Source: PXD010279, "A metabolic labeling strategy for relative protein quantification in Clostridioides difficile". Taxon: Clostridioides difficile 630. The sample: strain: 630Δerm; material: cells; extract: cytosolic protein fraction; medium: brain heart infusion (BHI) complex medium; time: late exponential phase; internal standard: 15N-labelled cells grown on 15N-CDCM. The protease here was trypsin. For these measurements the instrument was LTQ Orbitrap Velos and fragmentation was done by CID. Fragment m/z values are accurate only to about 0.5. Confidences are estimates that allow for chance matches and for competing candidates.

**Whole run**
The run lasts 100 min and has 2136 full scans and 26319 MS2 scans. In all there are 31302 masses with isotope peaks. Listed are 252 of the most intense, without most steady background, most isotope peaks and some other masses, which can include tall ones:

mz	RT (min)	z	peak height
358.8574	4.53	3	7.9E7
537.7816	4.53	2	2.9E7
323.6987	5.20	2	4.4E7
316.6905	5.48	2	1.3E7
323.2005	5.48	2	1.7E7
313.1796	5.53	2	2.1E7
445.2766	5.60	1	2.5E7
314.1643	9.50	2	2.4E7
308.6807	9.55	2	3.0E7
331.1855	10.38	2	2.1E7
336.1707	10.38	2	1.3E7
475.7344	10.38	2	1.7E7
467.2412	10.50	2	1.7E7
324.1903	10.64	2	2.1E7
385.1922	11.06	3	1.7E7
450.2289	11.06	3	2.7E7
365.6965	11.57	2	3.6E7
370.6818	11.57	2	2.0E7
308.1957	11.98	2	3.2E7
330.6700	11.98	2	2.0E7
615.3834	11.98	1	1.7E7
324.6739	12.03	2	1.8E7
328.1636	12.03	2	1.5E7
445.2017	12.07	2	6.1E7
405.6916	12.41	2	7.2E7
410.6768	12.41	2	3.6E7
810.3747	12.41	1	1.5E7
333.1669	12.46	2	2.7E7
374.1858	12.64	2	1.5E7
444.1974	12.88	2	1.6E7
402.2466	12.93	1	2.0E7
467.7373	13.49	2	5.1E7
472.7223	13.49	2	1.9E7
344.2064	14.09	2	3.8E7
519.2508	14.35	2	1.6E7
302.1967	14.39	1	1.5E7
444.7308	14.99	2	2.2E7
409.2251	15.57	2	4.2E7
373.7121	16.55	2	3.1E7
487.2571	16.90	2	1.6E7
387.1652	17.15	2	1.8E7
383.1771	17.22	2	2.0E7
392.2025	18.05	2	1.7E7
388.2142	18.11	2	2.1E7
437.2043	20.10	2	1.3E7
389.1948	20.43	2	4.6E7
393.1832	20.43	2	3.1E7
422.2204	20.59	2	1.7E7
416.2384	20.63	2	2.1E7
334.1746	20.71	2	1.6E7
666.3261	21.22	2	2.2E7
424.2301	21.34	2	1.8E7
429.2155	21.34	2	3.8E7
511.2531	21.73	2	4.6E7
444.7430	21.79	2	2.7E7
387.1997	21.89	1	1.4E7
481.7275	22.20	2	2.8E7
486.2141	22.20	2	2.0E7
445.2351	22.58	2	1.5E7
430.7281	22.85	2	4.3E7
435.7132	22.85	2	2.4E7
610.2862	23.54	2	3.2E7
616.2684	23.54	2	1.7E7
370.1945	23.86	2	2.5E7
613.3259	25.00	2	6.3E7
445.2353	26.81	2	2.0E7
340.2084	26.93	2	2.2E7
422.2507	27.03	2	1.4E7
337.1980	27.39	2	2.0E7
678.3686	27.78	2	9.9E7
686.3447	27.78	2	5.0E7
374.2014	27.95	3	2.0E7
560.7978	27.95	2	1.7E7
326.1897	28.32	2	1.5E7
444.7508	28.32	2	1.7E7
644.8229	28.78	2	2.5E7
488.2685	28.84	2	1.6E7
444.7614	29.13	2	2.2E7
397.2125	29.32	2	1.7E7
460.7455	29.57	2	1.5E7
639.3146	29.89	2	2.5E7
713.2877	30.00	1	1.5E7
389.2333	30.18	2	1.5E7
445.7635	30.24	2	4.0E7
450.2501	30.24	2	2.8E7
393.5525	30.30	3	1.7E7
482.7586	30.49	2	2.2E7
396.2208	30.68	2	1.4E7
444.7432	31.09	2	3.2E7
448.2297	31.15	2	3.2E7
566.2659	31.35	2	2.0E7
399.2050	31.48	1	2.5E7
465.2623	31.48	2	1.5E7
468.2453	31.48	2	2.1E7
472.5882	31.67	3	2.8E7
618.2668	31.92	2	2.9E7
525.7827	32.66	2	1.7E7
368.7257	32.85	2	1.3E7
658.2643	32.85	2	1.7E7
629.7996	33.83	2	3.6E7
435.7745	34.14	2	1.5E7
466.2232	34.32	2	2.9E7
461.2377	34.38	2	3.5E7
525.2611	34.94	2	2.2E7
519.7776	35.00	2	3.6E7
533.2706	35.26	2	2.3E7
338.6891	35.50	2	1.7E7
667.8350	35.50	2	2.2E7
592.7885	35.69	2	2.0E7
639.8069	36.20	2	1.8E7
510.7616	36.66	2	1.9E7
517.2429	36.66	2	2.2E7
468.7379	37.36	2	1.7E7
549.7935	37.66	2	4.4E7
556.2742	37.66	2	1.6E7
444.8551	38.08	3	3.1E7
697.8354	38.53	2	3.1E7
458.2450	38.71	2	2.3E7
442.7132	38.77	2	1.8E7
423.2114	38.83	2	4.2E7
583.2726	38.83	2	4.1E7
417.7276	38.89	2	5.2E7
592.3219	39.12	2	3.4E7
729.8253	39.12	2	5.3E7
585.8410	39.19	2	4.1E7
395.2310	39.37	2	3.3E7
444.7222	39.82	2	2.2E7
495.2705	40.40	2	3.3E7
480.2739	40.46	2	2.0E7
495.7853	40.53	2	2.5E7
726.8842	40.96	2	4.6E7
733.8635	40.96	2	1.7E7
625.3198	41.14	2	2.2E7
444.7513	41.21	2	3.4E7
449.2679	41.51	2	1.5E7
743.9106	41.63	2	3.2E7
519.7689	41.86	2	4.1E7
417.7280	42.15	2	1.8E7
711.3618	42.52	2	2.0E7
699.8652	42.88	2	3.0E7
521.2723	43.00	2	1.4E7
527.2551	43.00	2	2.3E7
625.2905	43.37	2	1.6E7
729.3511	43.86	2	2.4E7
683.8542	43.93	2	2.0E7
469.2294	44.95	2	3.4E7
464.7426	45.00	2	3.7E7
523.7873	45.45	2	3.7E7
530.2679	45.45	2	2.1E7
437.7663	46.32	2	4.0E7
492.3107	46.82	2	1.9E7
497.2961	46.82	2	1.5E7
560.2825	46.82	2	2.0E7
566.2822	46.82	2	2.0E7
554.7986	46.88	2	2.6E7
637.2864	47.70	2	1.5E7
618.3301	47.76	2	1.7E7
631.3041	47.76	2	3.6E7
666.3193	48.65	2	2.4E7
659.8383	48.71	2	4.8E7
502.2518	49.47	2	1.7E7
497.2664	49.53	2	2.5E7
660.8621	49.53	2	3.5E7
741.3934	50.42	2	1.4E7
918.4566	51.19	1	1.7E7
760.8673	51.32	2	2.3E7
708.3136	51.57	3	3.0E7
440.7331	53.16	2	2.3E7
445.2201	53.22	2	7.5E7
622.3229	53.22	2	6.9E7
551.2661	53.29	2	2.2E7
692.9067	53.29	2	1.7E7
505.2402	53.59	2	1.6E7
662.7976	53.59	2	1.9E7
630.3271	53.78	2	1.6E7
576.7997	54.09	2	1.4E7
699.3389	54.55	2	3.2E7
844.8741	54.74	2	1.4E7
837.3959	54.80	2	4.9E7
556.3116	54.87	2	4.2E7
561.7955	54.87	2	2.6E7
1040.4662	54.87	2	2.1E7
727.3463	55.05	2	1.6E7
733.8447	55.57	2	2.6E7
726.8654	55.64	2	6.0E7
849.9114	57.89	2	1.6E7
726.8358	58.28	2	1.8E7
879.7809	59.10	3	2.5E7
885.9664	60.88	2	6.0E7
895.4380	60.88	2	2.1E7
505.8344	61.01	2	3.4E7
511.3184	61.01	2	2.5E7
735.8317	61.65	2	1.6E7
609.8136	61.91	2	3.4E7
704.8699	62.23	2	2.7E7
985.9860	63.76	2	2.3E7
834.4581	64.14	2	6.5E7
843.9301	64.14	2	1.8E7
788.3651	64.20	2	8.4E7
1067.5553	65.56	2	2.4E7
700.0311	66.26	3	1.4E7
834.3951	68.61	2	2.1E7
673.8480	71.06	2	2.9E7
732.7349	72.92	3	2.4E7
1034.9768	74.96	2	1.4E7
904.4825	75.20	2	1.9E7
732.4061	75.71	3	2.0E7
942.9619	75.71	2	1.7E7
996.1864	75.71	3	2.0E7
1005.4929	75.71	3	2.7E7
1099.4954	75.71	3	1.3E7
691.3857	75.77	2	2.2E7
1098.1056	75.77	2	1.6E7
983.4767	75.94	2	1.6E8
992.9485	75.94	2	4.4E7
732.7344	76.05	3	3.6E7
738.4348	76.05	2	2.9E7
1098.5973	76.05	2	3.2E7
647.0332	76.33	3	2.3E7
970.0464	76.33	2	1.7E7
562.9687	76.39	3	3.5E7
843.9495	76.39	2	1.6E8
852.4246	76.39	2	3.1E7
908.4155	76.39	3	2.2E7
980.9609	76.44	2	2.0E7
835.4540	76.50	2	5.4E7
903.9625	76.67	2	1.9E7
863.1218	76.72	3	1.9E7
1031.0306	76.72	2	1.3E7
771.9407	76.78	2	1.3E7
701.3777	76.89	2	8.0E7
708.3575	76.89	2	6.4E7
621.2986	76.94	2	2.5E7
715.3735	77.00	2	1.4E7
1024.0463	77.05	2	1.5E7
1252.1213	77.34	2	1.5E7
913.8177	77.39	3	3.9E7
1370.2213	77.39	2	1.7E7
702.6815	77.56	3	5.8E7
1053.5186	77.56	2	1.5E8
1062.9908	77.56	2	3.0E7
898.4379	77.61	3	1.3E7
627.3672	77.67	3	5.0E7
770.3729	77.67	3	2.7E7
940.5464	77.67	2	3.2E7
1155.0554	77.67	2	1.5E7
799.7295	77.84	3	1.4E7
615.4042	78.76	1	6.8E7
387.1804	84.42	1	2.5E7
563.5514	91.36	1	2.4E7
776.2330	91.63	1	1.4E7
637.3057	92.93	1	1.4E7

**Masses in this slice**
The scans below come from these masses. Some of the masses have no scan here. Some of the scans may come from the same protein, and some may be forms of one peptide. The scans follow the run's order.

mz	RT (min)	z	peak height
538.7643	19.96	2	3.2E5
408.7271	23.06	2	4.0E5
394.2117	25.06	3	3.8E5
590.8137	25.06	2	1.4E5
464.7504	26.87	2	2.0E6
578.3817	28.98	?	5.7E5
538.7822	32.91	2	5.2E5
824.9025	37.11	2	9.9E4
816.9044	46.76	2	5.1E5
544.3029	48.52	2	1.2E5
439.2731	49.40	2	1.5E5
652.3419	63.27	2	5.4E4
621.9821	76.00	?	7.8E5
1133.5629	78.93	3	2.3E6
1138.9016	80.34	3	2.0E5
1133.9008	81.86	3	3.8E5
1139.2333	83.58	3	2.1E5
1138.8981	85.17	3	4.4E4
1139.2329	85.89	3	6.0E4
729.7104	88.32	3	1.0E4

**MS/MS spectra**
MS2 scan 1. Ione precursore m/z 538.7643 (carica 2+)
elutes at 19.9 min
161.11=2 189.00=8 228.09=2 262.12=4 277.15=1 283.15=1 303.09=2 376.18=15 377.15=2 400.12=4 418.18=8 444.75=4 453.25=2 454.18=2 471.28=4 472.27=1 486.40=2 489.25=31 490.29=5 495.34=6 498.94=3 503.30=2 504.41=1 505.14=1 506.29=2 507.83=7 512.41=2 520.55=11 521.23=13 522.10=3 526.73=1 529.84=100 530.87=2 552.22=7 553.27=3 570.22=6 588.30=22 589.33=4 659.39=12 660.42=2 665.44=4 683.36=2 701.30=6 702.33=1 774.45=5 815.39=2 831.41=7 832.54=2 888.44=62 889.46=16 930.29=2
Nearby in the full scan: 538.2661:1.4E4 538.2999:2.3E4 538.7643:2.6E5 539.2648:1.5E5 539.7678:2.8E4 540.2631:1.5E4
Best hit: STGGDAVINDK - 0.99
From: Peptidase, M20D family (CD630_21730, Q185W0)
Interpreted peaks:
mz,ion
529.84,prec-H2O++
888.44,y9
489.25,y4
588.30,y5 or b7
889.46,y9 isotope
376.18,y3
659.39,y6
189.00,b2
418.18,b5
831.41,y8
495.34,y10++
570.22,b7-H2O
701.30,b8
490.29,y4 isotope
774.45,y7
444.75,y9++
400.12,b5-H2O
262.12,y2
832.54,y8 isotope
815.39,b9
683.36,b8-H2O
660.42,y6 isotope
930.29,b10
303.09,b4
377.15,y3 isotope
228.09,b3-H2O
161.11,a2
702.33,b8 isotope

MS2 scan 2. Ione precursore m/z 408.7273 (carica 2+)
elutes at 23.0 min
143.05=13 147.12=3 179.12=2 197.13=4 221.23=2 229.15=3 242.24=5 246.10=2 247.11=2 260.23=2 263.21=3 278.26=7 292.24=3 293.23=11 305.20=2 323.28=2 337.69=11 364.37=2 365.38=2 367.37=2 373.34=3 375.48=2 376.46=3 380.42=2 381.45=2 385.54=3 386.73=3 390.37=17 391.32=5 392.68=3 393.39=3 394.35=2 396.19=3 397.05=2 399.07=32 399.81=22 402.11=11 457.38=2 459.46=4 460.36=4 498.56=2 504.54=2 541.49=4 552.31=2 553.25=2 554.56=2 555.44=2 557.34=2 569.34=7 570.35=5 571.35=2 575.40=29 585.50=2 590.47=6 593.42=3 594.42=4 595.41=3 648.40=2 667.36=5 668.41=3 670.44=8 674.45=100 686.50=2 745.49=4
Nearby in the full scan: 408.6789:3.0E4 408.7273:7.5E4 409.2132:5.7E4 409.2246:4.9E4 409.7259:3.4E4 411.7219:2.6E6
Best hit: AAVDEAIK - 0.99
From: Amidohydrolase (CD630_16120, Q186G7)
Interpreted peaks:
mz,ion
674.45,y6
575.40,y5
399.81,prec-H2O++
143.05,b2
337.69,y6++
670.44,b7
745.49,y7
147.12,y1
260.23,y2

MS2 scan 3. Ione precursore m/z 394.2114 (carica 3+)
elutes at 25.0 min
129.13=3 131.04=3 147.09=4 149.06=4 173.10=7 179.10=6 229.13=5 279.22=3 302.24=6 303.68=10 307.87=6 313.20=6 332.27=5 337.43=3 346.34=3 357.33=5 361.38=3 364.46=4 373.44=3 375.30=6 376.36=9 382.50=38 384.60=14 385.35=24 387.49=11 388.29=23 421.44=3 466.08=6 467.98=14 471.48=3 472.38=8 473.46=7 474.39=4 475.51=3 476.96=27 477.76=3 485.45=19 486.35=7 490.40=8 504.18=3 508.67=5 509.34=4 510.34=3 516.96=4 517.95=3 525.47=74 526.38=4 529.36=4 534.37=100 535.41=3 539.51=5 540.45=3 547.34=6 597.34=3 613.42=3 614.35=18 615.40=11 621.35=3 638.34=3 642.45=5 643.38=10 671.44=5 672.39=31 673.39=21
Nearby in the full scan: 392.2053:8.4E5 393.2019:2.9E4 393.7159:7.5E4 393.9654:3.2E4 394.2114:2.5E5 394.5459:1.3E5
Best hit: IDKNYGTLEK - 0.99
From: Amidohydrolase (CD630_16120, Q186G7)
Interpreted peaks:
mz,ion
534.37,y9++
525.47,y9-H2O++
476.96,y8++
467.98,y8-H2O++
490.40,y4
547.34,y5
229.13,b2
357.33,b3
147.09,y1

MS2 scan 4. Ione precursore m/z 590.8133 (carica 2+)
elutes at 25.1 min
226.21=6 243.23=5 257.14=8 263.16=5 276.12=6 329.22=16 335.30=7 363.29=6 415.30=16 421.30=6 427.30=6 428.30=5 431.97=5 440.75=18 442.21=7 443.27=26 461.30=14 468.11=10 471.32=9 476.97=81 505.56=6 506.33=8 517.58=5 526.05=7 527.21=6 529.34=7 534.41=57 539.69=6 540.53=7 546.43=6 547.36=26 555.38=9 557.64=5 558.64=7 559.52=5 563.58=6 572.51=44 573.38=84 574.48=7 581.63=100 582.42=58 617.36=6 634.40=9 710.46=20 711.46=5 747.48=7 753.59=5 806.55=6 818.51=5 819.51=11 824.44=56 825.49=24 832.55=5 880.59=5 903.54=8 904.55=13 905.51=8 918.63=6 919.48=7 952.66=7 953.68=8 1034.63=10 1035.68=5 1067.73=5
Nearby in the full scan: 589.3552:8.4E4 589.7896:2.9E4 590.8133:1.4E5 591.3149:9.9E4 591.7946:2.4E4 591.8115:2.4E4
Same neutral mass as scan 3, at another charge and at about the same time. Shared peaks include that scan's y5, y8++ and y9++.
Best hit: IDKNYGTLEK - 0.99
From: Amidohydrolase (CD630_16120, Q186G7)
Interpreted peaks:
mz,ion
581.63,prec-H2O++
476.97,y8++
534.41,y9++
824.44,y7
443.27,a4
547.36,y5
825.49,y7 isotope
710.46,y6
329.22,a3
1034.63,b9
634.40,b5
471.32,b4
905.51,b8
529.34,y5-H2O
952.66,y8
617.36,b5-NH3
806.55,y7-H2O
276.12,y2
1035.68,b9 isotope
711.46,y6 isotope
1067.73,y9

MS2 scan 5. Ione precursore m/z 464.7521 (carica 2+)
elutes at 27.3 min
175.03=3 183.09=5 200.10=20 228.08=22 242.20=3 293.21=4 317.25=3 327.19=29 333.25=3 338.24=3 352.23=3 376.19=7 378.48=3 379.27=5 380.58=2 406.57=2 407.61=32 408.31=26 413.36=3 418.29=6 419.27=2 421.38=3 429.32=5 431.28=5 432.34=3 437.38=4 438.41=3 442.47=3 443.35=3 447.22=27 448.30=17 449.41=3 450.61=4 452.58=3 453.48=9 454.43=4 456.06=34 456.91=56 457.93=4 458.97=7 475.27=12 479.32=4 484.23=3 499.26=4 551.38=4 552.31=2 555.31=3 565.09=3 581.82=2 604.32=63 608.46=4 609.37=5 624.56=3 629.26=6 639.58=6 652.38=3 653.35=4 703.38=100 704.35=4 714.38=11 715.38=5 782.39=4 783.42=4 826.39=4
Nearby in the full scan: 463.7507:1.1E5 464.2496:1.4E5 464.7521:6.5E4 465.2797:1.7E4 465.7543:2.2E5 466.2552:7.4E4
Best hit: unassigned

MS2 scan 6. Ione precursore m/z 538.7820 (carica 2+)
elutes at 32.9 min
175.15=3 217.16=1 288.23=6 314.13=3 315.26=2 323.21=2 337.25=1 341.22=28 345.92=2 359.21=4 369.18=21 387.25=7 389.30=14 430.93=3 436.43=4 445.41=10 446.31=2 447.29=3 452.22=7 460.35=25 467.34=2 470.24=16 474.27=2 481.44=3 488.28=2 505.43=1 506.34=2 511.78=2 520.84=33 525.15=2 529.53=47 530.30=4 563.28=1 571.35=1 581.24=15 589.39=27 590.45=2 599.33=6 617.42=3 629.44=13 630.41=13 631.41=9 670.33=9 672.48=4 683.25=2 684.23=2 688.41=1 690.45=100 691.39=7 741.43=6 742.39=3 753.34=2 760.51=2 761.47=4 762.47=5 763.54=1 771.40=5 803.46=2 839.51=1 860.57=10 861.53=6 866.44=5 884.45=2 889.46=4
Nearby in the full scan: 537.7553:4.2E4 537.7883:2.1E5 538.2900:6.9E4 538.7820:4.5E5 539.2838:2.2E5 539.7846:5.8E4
Best hit: ESGITEATLR - 0.99
From: Amidohydrolase (CD630_16120, Q186G7)
Interpreted peaks:
mz,ion
690.45,y6
529.53,prec-H2O++
589.39,y5
460.35,y4
369.18,b4-H2O
470.24,b5-H2O
389.30,y3
860.57,y8
670.33,b7-H2O
691.39,y6 isotope
387.25,b4
599.33,b6-H2O
861.53,y8 isotope
288.23,y2
771.40,b8-H2O
359.21,a4
761.47,a8
672.48,y6-H2O
430.93,y8++
617.42,b6
175.15,y1
488.28,b5
590.45,y5 isotope
688.41,b7

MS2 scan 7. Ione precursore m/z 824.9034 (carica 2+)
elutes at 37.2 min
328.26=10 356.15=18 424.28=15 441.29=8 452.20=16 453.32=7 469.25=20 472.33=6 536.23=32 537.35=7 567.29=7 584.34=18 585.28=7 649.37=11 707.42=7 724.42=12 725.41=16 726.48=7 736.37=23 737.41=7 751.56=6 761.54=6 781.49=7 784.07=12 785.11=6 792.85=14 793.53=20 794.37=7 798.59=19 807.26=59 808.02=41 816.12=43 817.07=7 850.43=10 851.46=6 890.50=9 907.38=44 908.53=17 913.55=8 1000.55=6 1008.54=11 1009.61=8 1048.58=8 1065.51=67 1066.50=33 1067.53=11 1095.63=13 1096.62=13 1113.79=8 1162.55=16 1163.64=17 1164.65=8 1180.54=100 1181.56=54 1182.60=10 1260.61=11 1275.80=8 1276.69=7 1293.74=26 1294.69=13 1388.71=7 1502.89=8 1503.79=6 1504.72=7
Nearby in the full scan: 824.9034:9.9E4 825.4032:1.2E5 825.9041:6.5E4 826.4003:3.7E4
Best hit: AGNLIDGTGNSIM[+15.9949]QNK - 0.99
From: Amidohydrolase (CD630_16120, Q186G7)
Interpreted peaks:
mz,ion
1180.54,y11
1065.51,y10
1181.56,y11 isotope
907.38,y8
816.12,prec-H2O++
1066.50,y10 isotope
536.23,y4
1293.74,y12
736.37,y6
469.25,b5
584.34,b6
356.15,b4
908.53,y8 isotope
1162.55,y11-H2O
452.20,b5-NH3
725.41,b8-NH3
1095.63,b12-H2O
1294.69,y12 isotope
724.42,b8-H2O
1260.61,b13
1008.54,y9
649.37,y5
328.26,a4
850.43,y7
890.50,y8-NH3
1009.61,y9 isotope
913.55,b10
441.29,a5
537.35,y4 isotope
567.29,b6-NH3
737.41,y6 isotope
585.28,b6 isotope
726.48,b8-NH3 isotope
781.49,b9-H2O
851.46,y7 isotope
1000.55,b11

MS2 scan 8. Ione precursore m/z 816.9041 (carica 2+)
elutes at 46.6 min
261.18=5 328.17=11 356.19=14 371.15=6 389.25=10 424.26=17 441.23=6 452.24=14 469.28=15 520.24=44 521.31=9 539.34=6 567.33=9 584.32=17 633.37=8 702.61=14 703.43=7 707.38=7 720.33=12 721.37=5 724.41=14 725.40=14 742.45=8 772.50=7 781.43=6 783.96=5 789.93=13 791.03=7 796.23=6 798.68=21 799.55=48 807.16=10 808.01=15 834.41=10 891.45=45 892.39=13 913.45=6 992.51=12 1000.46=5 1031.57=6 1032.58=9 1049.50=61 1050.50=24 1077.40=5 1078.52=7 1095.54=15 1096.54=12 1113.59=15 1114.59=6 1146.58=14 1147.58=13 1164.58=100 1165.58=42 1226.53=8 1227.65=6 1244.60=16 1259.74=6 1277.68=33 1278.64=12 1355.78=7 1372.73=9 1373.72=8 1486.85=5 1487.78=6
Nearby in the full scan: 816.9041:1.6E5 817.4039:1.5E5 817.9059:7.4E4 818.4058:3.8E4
Compared with scan 7, this peptide measures about 16.00 Da lighter. The peaks in common include scan 7's b4, b5, b6, b10 and b11. Moved by the same mass: scan 7's b13 to 1244.60, y4 to 520.24, y5 to 633.37, y6 to 720.33, y7 to 834.41.
Best hit: AGNLIDGTGNSIMQNK - 0.99
From: Amidohydrolase (CD630_16120, Q186G7)
Interpreted peaks:
mz,ion
1164.58,y11
1049.50,y10
799.55,b9
891.45,y8
520.24,y4
1165.58,y11 isotope
1277.68,y12
1050.50,y10 isotope
584.32,b6
1244.60,b13
808.01,prec-H2O++
469.28,b5
1113.59,b12
1095.54,b12-H2O
725.40,b8-NH3
356.19,b4
452.24,b5-NH3
1146.58,y11-H2O
724.41,b8-H2O
892.39,y8 isotope
1278.64,y12 isotope
992.51,y9
720.33,y6
328.17,a4
834.41,y7
389.25,y3
1032.58,y10-NH3
1372.73,b14 or y13-H2O
521.31,y4 isotope
567.33,b6-NH3
742.45,b8
633.37,y5
1226.53,b13-H2O
1355.78,b14-NH3
772.50,y15-H2O++
913.45,b10
371.15,y3-H2O
441.23,a5
1259.74,y12-H2O
1031.57,y10-H2O
1114.59,b12 isotope
1487.78,y14-NH3
261.18,y2
1000.46,b11
721.37,y6 isotope

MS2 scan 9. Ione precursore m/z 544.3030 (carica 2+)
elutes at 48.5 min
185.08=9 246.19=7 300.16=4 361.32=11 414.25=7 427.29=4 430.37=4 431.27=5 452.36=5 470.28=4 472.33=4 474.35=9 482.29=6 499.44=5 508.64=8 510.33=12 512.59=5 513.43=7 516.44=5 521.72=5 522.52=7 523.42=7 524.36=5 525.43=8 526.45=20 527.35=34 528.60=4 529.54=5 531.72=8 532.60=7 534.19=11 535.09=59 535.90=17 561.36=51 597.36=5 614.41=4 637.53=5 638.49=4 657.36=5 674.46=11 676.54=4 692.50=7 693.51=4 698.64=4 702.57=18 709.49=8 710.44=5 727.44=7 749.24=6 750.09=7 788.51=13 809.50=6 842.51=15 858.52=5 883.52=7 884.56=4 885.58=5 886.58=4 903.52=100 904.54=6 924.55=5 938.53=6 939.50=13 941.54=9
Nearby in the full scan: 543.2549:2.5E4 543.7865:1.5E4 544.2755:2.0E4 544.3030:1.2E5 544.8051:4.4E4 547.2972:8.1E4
Best hit: AIDNLSLDVK - 0.99
From: Energy-coupling factor transporter ATP-binding protein EcfA1 (ecfA1, Q18CJ0)
Interpreted peaks:
mz,ion
903.52,y8
535.09,prec-H2O++
561.36,y5
527.35,b5
842.51,b8
788.51,y7
510.33,b5-NH3
361.32,y3
674.46,y6
474.35,y4
185.08,b2
941.54,b9
709.49,b7-H2O
246.19,y2
414.25,b4
727.44,b7
904.54,y8 isotope
924.55,b9-NH3
597.36,b6-NH3
885.58,y8-H2O
614.41,b6
300.16,b3

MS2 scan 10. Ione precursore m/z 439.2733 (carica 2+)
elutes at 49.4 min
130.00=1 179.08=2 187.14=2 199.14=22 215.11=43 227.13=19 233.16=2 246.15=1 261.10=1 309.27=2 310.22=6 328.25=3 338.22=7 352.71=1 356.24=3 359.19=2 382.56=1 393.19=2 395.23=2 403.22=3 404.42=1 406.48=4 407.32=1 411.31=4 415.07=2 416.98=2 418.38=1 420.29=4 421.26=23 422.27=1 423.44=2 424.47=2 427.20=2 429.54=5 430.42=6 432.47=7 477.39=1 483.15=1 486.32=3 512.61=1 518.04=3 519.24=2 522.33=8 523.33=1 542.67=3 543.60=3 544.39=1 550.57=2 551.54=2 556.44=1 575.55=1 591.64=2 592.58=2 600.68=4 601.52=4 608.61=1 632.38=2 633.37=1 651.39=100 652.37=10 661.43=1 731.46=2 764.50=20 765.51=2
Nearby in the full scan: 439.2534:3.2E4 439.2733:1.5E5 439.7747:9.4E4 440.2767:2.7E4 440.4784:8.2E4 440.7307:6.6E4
Best hit: ILEYIVK - 0.99
From: Peptidase, M20D family (CD630_21730, Q185W0)
Interpreted peaks:
mz,ion
651.39,y5
199.14,a2
764.50,y6
227.13,b2
652.37,y5 isotope
522.33,y4
338.22,b3-H2O
430.42,prec-H2O++
356.24,b3
328.25,a3
765.51,y6 isotope
523.33,y4 isotope

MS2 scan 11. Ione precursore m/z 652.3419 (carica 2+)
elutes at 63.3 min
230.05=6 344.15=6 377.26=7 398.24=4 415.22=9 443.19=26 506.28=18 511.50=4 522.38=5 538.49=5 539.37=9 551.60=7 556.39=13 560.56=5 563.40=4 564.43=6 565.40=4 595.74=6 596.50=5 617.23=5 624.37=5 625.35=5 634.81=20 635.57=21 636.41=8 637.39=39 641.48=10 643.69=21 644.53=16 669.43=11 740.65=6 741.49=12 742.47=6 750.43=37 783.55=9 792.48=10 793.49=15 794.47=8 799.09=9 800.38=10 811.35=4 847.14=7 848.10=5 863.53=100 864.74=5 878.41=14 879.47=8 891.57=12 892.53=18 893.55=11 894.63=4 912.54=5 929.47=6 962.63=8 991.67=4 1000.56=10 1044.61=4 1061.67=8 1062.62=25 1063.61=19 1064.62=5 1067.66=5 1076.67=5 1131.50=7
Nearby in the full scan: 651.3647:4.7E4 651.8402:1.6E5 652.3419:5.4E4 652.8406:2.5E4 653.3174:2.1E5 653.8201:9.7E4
Best hit: unassigned

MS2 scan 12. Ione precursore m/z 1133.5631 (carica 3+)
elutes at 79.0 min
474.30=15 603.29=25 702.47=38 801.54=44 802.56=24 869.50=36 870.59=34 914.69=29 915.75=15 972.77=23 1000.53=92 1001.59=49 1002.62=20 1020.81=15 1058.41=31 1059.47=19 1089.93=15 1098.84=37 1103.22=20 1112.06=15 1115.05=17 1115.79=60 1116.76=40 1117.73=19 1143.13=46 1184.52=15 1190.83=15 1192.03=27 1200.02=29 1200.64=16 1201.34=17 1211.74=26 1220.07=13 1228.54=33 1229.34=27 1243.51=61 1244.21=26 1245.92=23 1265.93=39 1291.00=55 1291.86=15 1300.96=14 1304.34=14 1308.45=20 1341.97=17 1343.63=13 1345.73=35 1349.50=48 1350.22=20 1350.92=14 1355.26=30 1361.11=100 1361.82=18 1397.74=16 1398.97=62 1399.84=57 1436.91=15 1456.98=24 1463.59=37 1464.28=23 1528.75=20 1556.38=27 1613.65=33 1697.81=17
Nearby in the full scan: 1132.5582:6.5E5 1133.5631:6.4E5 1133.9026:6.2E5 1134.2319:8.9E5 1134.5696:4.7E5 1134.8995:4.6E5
Best hit: LPEGIEMVMPGDNVTMEVDLINSIVVEEGLR - 0.90
From: Elongation factor Tu (tuf1, Q18CE4)
Interpreted peaks:
mz,ion
1000.53,b9
1398.97,b26++
1243.51,b23++
1115.79,y10
1001.59,y9
1349.50,b25++
801.54,y7
1116.76,y10 isotope
1265.93,y23++
702.47,y6
1463.59,b27++
869.50,b8
1200.02,b22++ or y22++
914.69,y8
1556.38,b29++
1211.74,y11-NH3
603.29,y5
802.56,y7 isotope
1456.98,y13
1002.62,y9 isotope
1697.81,b16-NH3
1341.97,y12
1190.83,b22-H2O++
474.30,y4
915.75,y8 isotope

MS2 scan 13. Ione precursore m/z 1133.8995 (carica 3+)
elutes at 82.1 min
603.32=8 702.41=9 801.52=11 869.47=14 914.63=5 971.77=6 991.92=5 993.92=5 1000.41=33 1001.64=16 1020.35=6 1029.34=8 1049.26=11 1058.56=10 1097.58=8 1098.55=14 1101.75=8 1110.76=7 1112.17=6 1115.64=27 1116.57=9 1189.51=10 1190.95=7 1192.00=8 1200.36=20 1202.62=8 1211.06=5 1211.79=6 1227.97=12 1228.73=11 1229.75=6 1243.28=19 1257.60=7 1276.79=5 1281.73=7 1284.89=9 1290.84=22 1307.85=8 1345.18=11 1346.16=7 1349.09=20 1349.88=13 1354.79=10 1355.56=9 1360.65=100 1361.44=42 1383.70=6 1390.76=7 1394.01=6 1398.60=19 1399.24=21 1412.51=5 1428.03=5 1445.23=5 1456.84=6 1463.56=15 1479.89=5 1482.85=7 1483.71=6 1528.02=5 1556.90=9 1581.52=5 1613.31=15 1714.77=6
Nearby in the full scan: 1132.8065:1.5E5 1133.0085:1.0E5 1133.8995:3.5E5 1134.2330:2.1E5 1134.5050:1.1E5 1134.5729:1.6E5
Best hit: LPEGIEMVMPGDNVTMEVDLINSIVVEEGLR selected as M+1 - 0.85
From: Elongation factor Tu (tuf1, Q18CE4)
Interpreted peaks:
mz,ion
1000.41,b9
1115.64,y10
1290.84,b24-H2O++
1200.36,y22++
1349.09,b25++
1243.28,b23++
1398.60,b26++
1463.56,b27++
869.47,b8
1098.55,y10-NH3
1228.73,y11
801.52,y7
702.41,y6
1116.57,y10 isotope
1029.34,b19++
1097.58,b10
603.32,y5
1482.85,b14
1383.70,b13
1229.75,y11 isotope
1456.84,y13
1714.77,b16
1483.71,b14 isotope
1445.23,y26++
914.63,y8

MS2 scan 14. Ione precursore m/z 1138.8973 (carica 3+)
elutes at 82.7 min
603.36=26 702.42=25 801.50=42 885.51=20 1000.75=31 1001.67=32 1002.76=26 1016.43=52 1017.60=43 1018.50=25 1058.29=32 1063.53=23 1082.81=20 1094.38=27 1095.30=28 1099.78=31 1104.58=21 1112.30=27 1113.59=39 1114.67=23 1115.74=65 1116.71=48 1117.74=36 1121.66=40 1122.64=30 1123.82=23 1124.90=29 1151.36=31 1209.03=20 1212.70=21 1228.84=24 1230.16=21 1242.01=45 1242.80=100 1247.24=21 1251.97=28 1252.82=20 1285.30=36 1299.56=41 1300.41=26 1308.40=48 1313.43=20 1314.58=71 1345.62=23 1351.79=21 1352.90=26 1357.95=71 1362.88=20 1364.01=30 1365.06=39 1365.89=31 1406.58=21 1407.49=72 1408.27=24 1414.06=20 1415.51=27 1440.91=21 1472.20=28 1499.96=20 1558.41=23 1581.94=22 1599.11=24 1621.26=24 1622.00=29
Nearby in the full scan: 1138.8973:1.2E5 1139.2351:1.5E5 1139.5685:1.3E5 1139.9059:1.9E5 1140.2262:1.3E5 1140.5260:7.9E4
Relative to scan 12, this peptide measures about 16.00 Da heavier. Shared peaks include scan 12's y5, y6, y7, y9 and y10. Moved by the same mass: that scan's b8 to 885.51, b9 to 1016.43.
Best hit: LPEGIEM[+15.9949]VMPGDNVTMEVDLINSIVVEEGLR - 0.75; or LPEGIEMVM[+15.9949]PGDNVTMEVDLINSIVVEEGLR - 0.15
Positional isomers that this scan does not fully resolve.
From: Elongation factor Tu (tuf1, Q18CE4)
Interpreted peaks under the best match:
mz,ion
1115.74,y10
1016.43,b9
1116.71,y10 isotope
1017.60,b9 isotope
801.50,y7
1113.59,b10
1001.67,y9
1094.38,b20++
603.36,y5
702.42,y6
1228.84,y11
1621.26,b30++
1114.67,b10 isotope
885.51,b8

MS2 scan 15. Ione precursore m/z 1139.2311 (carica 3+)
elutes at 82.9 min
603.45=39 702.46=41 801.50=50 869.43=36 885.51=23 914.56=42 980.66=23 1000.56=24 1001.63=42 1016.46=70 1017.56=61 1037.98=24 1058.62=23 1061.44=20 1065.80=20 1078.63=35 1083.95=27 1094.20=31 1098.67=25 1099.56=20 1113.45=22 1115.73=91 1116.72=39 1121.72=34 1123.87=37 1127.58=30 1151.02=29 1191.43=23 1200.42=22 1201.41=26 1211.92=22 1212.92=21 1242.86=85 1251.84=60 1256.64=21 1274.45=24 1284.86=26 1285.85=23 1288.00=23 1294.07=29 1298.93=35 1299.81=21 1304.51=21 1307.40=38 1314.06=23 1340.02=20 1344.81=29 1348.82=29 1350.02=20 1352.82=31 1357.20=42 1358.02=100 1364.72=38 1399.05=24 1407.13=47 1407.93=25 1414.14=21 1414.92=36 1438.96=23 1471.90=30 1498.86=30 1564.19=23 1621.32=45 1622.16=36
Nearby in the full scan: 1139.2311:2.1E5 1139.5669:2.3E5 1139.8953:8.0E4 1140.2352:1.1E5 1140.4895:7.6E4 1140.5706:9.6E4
Best hit: LPEGIEMVM[+15.9949]PGDN[+0.9840]VTMEVDLINSIVVEEGLR - 0.40; or LPEGIEMVM[+15.9949]PGDNVTMEVDLINSIVVEEGLR selected as M+1 - 0.15; or LPEGIEMVM[+15.9949]PGDNVTMEVDLIN[+0.9840]SIVVEEGLR - 0.10
From: Elongation factor Tu (tuf1, Q18CE4), if the peptide is right
Interpreted peaks under the best match:
mz,ion
1358.02,b25++
1115.73,y10
1242.86,b23-H2O++
1016.46,b9
1251.84,b23++
801.50,y7
1407.13,b26++
1621.32,b30++
914.56,y8
1001.63,y9
702.46,y6
1116.72,y10 isotope
603.45,y5
1123.87,y20++
869.43,b8
1471.90,b27++
1348.82,b25-H2O++
1151.02,b21++
1098.67,y10-NH3
1037.98,b19++
1274.45,y23++
980.66,b18++
1113.45,b10
1099.56,y10-NH3 isotope

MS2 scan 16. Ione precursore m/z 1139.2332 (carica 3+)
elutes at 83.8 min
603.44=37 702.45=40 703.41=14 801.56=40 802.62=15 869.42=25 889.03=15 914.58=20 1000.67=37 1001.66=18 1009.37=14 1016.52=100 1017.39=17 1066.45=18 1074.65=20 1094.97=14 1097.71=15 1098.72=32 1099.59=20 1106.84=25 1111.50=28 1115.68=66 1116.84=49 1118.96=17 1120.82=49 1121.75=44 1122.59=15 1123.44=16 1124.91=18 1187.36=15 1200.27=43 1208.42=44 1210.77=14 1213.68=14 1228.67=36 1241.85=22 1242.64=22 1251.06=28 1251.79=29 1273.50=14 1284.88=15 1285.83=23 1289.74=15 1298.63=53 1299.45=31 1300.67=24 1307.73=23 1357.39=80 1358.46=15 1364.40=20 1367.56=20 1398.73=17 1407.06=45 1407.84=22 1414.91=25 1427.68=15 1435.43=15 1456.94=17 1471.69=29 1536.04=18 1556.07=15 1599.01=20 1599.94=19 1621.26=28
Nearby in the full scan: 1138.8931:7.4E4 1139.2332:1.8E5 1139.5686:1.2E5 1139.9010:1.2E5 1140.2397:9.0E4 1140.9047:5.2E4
Best hit: LPEGIEMVM[+15.9949]PGDNVTMEVDLINSIVVEEGLR selected as M+1 - 0.85
From: Elongation factor Tu (tuf1, Q18CE4)
Interpreted peaks:
mz,ion
1016.52,b9
1357.39,b25++
1115.68,y10
1298.63,b24-H2O++
1116.84,y10 isotope
1407.06,b26++
1200.27,y22++
702.45,y6
801.56,y7
603.44,y5
1228.67,y11
1471.69,b27++
1251.06,b23++
1621.26,b30++
869.42,b8
1285.83,b12
1307.73,b24++
914.58,y8
1536.04,b28++
1456.94,y13
1017.39,b9 isotope
1123.44,y20++
1097.71,y10-H2O
802.62,y7 isotope
1556.07,y14
1210.77,y11-H2O
703.41,y6 isotope

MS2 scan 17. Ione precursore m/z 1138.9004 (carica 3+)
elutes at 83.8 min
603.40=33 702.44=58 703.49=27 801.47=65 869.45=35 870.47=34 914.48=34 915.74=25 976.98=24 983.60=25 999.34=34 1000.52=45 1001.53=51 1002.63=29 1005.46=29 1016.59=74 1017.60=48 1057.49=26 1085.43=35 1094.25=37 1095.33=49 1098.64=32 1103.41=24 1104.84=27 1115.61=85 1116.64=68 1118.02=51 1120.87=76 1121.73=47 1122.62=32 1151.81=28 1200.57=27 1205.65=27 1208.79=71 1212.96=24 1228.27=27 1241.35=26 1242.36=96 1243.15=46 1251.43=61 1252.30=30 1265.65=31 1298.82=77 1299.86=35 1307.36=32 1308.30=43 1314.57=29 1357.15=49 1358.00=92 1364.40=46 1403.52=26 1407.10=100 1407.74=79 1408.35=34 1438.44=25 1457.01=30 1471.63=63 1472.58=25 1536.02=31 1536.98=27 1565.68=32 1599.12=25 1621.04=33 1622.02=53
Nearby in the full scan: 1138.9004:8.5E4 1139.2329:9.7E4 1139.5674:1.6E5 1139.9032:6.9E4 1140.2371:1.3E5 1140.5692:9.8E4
Best hit: LPEGIEMVMPGDNVTM[+15.9949]EVDLINSIVVEEGLR - 0.30; or LPEGIEMVM[+15.9949]PGDNVTMEVDLINSIVVEEGLR - 0.30; or LPEGIEM[+15.9949]VMPGDNVTMEVDLINSIVVEEGLR - 0.25
Positional isomers that this scan does not fully resolve.
From: Elongation factor Tu (tuf1, Q18CE4)
Interpreted peaks under the best match:
mz,ion
1407.10,b26++
1115.61,y10
1298.82,b24-H2O++
1016.59,y18++
1116.64,y10 isotope
801.47,y7
1471.63,b27++
1251.43,b23++
702.44,y6
1001.53,y9
1357.15,b25++
1000.52,b9
1094.25,b20++
869.45,b8
914.48,y8
603.40,y5
1621.04,b30++
1536.02,b28++
1002.63,y9 isotope
703.49,y6 isotope
983.60,y9-H2O

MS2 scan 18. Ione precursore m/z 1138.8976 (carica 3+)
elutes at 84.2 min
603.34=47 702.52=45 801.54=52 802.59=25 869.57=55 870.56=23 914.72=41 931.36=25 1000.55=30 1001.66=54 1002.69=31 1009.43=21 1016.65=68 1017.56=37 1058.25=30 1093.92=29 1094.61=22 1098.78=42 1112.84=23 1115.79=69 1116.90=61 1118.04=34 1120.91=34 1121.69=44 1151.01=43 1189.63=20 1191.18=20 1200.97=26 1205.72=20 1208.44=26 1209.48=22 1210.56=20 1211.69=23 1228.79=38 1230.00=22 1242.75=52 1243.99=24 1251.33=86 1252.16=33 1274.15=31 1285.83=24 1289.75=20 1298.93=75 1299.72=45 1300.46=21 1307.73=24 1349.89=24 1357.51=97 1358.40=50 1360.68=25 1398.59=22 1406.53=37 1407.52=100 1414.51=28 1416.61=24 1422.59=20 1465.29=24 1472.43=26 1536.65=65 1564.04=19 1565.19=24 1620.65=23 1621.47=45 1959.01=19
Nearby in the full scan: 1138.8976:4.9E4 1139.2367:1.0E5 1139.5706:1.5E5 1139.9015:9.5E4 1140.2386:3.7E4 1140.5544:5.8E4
Compared with scan 12, this peptide measures about 16.00 Da heavier. Recurring here: that scan's b8, b9, y5, y6, y7, y8, y9 and y10. Moved by the same mass, divided by the ion's charge: that scan's b23++ to 1251.33, b25++ to 1357.51.
Best hit: LPEGIEMVMPGDNVTM[+15.9949]EVDLINSIVVEEGLR - 0.75; or LPEGIEMVM[+15.9949]PGDNVTMEVDLINSIVVEEGLR - 0.10
Positional isomers that this scan does not fully resolve.
From: Elongation factor Tu (tuf1, Q18CE4)
Interpreted peaks under the best match:
mz,ion
1357.51,b25++
1251.33,b23++
1298.93,b24-H2O++
1115.79,y10
1016.65,y18++
1116.90,y10 isotope
869.57,b8
1001.66,y9
801.54,y7
603.34,y5
702.52,y6
914.72,y8
1228.79,y11
1002.69,y9 isotope
1000.55,b9
1093.92,b20++
1208.44,y22++
802.59,y7 isotope
1307.73,b24++
1211.69,y11-NH3
870.56,b8 isotope
1959.01,b18

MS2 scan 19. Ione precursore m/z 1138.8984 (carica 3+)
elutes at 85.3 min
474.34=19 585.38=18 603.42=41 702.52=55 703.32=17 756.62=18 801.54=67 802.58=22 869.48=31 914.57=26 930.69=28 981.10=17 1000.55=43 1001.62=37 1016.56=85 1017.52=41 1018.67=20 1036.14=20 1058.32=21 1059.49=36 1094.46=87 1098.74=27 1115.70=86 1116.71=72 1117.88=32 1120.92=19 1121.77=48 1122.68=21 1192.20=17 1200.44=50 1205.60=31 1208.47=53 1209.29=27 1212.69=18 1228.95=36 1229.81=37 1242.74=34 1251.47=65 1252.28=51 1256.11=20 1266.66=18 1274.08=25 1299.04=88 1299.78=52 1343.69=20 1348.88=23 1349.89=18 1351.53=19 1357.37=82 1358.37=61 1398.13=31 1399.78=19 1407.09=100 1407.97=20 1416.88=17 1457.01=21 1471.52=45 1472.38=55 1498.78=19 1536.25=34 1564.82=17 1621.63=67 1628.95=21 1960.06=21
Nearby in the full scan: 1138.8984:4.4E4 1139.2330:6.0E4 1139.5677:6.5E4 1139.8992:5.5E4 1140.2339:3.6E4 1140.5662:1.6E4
Against scan 12, this peptide measures about 16.01 Da heavier. The peaks in common include that scan's y4, y5, y6, y7, y8, y9, y10 and y13. Shifted by that mass, divided by the ion's charge: that scan's b9 to 1016.56, b23++ to 1251.47, b25++ to 1357.37, b26++ to 1407.09, b27++ to 1471.52.
Best hit: LPEGIEMVM[+15.9949]PGDNVTMEVDLINSIVVEEGLR - 0.60; or LPEGIEMVMPGDNVTM[+15.9949]EVDLINSIVVEEGLR - 0.25
Positional isomers that this scan does not fully resolve.
From: Elongation factor Tu (tuf1, Q18CE4)
Interpreted peaks under the best match:
mz,ion
1407.09,b26++
1094.46,b20++
1115.70,y10
1016.56,b9
1357.37,b25++
1116.71,y10 isotope
801.54,y7
1251.47,b23++
702.52,y6
1200.44,y22++
1471.52,b27++
1017.52,b9 isotope
603.42,y5
1001.62,y9
1228.95,y11
869.48,b8
930.69,b17++
1098.74,y10-NH3
914.57,y8
1274.08,y23++
802.58,y7 isotope
1457.01,y13
1498.78,b14
474.34,y4
1399.78,b13
585.38,y5-H2O

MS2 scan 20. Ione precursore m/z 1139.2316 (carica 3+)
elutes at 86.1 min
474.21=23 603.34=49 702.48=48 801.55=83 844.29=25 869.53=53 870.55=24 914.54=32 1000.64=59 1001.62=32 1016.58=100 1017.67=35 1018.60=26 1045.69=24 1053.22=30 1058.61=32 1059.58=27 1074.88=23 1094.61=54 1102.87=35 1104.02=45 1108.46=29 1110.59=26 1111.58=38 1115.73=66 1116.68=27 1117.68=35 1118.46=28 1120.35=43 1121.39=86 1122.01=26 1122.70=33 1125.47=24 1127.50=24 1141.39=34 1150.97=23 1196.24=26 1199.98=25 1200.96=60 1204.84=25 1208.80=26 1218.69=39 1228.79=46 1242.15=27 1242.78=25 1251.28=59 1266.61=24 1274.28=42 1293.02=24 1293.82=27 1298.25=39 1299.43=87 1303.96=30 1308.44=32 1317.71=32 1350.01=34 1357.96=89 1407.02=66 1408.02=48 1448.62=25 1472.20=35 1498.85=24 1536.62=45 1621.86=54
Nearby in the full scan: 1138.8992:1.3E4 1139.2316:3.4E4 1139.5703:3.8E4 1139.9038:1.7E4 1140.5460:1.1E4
Relative to scan 12, the neutral mass is about 17.01 Da heavier. Shared peaks include scan 12's b9, y4, y5, y6, y7, y8, y9 and y10. Moved by the same mass, divided by the ion's charge: that scan's b25++ to 1357.96, b27++ to 1472.20, y23++ to 1274.28.
Best hit: LPEGIEMVMPGDN[+0.9840]VTM[+15.9949]EVDLINSIVVEEGLR - 0.65; or LPEGIEMVM[+15.9949]PGDN[+0.9840]VTMEVDLINSIVVEEGLR - 0.15
Positional isomers that this scan does not fully resolve.
From: Elongation factor Tu (tuf1, Q18CE4), if the peptide is right
Interpreted peaks under the best match:
mz,ion
1016.58,y18++
1357.96,b25++
1299.43,b24-H2O++
801.55,y7
1115.73,y10
1000.64,b9
1094.61,b20++
869.53,b8
603.34,y5
702.48,y6
1228.79,y11
1536.62,b28++
1274.28,y23++
1472.20,b27++
1001.62,y9
1308.44,b24++
914.54,y8
1116.68,y10 isotope
1208.80,y22++
1242.78,b23-H2O++
870.55,b8 isotope
1150.97,b21++ or y21-H2O++
474.21,y4

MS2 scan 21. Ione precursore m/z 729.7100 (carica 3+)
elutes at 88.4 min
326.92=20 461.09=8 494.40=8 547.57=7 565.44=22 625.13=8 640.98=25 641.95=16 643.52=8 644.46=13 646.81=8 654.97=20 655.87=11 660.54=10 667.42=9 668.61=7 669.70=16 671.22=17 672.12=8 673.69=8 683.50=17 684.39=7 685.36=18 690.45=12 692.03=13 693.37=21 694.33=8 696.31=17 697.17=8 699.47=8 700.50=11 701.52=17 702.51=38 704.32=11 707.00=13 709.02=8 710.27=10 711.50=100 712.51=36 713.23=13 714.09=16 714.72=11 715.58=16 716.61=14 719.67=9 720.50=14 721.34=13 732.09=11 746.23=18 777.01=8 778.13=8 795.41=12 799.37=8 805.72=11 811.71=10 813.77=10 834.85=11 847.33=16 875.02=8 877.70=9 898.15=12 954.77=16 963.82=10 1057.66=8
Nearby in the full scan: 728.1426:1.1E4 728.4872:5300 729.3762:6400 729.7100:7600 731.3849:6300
Best hit: no reliable match

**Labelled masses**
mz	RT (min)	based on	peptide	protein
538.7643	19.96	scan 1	STGGDAVINDK	Peptidase, M20D family (Q185W0)
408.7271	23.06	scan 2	AAVDEAIK	Amidohydrolase (Q186G7)
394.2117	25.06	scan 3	IDKNYGTLEK	Amidohydrolase (Q186G7)
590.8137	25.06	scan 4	IDKNYGTLEK	Amidohydrolase (Q186G7)
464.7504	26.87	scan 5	not assigned	-
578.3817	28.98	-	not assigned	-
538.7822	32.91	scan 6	ESGITEATLR	Amidohydrolase (Q186G7)
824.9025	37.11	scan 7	AGNLIDGTGNSIM[+15.9949]QNK	Amidohydrolase (Q186G7)
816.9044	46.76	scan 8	AGNLIDGTGNSIMQNK	Amidohydrolase (Q186G7)
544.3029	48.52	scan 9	AIDNLSLDVK	ecfA1
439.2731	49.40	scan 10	ILEYIVK	Peptidase, M20D family (Q185W0)
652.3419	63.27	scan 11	not assigned	-
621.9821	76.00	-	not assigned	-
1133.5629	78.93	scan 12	LPEGIEMVMPGDNVTMEVDLINSIVVEEGLR	tuf1
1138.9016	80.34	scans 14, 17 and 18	LPEGIEMVMPGDNVTM[+15.9949]EVDLINSIVVEEGLR (site uncertain)	tuf1
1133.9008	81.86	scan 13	LPEGIEMVMPGDNVTMEVDLINSIVVEEGLR selected as M+1	tuf1
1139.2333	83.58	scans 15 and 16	LPEGIEMVM[+15.9949]PGDNVTMEVDLINSIVVEEGLR selected as M+1	tuf1
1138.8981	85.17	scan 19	LPEGIEMVM[+15.9949]PGDNVTMEVDLINSIVVEEGLR (site uncertain)	tuf1
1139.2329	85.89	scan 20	LPEGIEMVMPGDN[+0.9840]VTM[+15.9949]EVDLINSIVVEEGLR (uncertain)	tuf1, if the peptide is right
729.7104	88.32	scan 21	not assigned	-

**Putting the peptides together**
- Scans 1 and 10: 2 peptides of Peptidase, M20D family (CD630_21730, Q185W0). These scans cover residues 271-277 and 292-302 of its 391 residues.
- Scans 2, 3, 4, 6, 7 and 8: 4 peptides of Amidohydrolase (CD630_16120, Q186G7). These scans cover residues 8-23, 201-208, 271-280 and 350-359 of its 393 residues.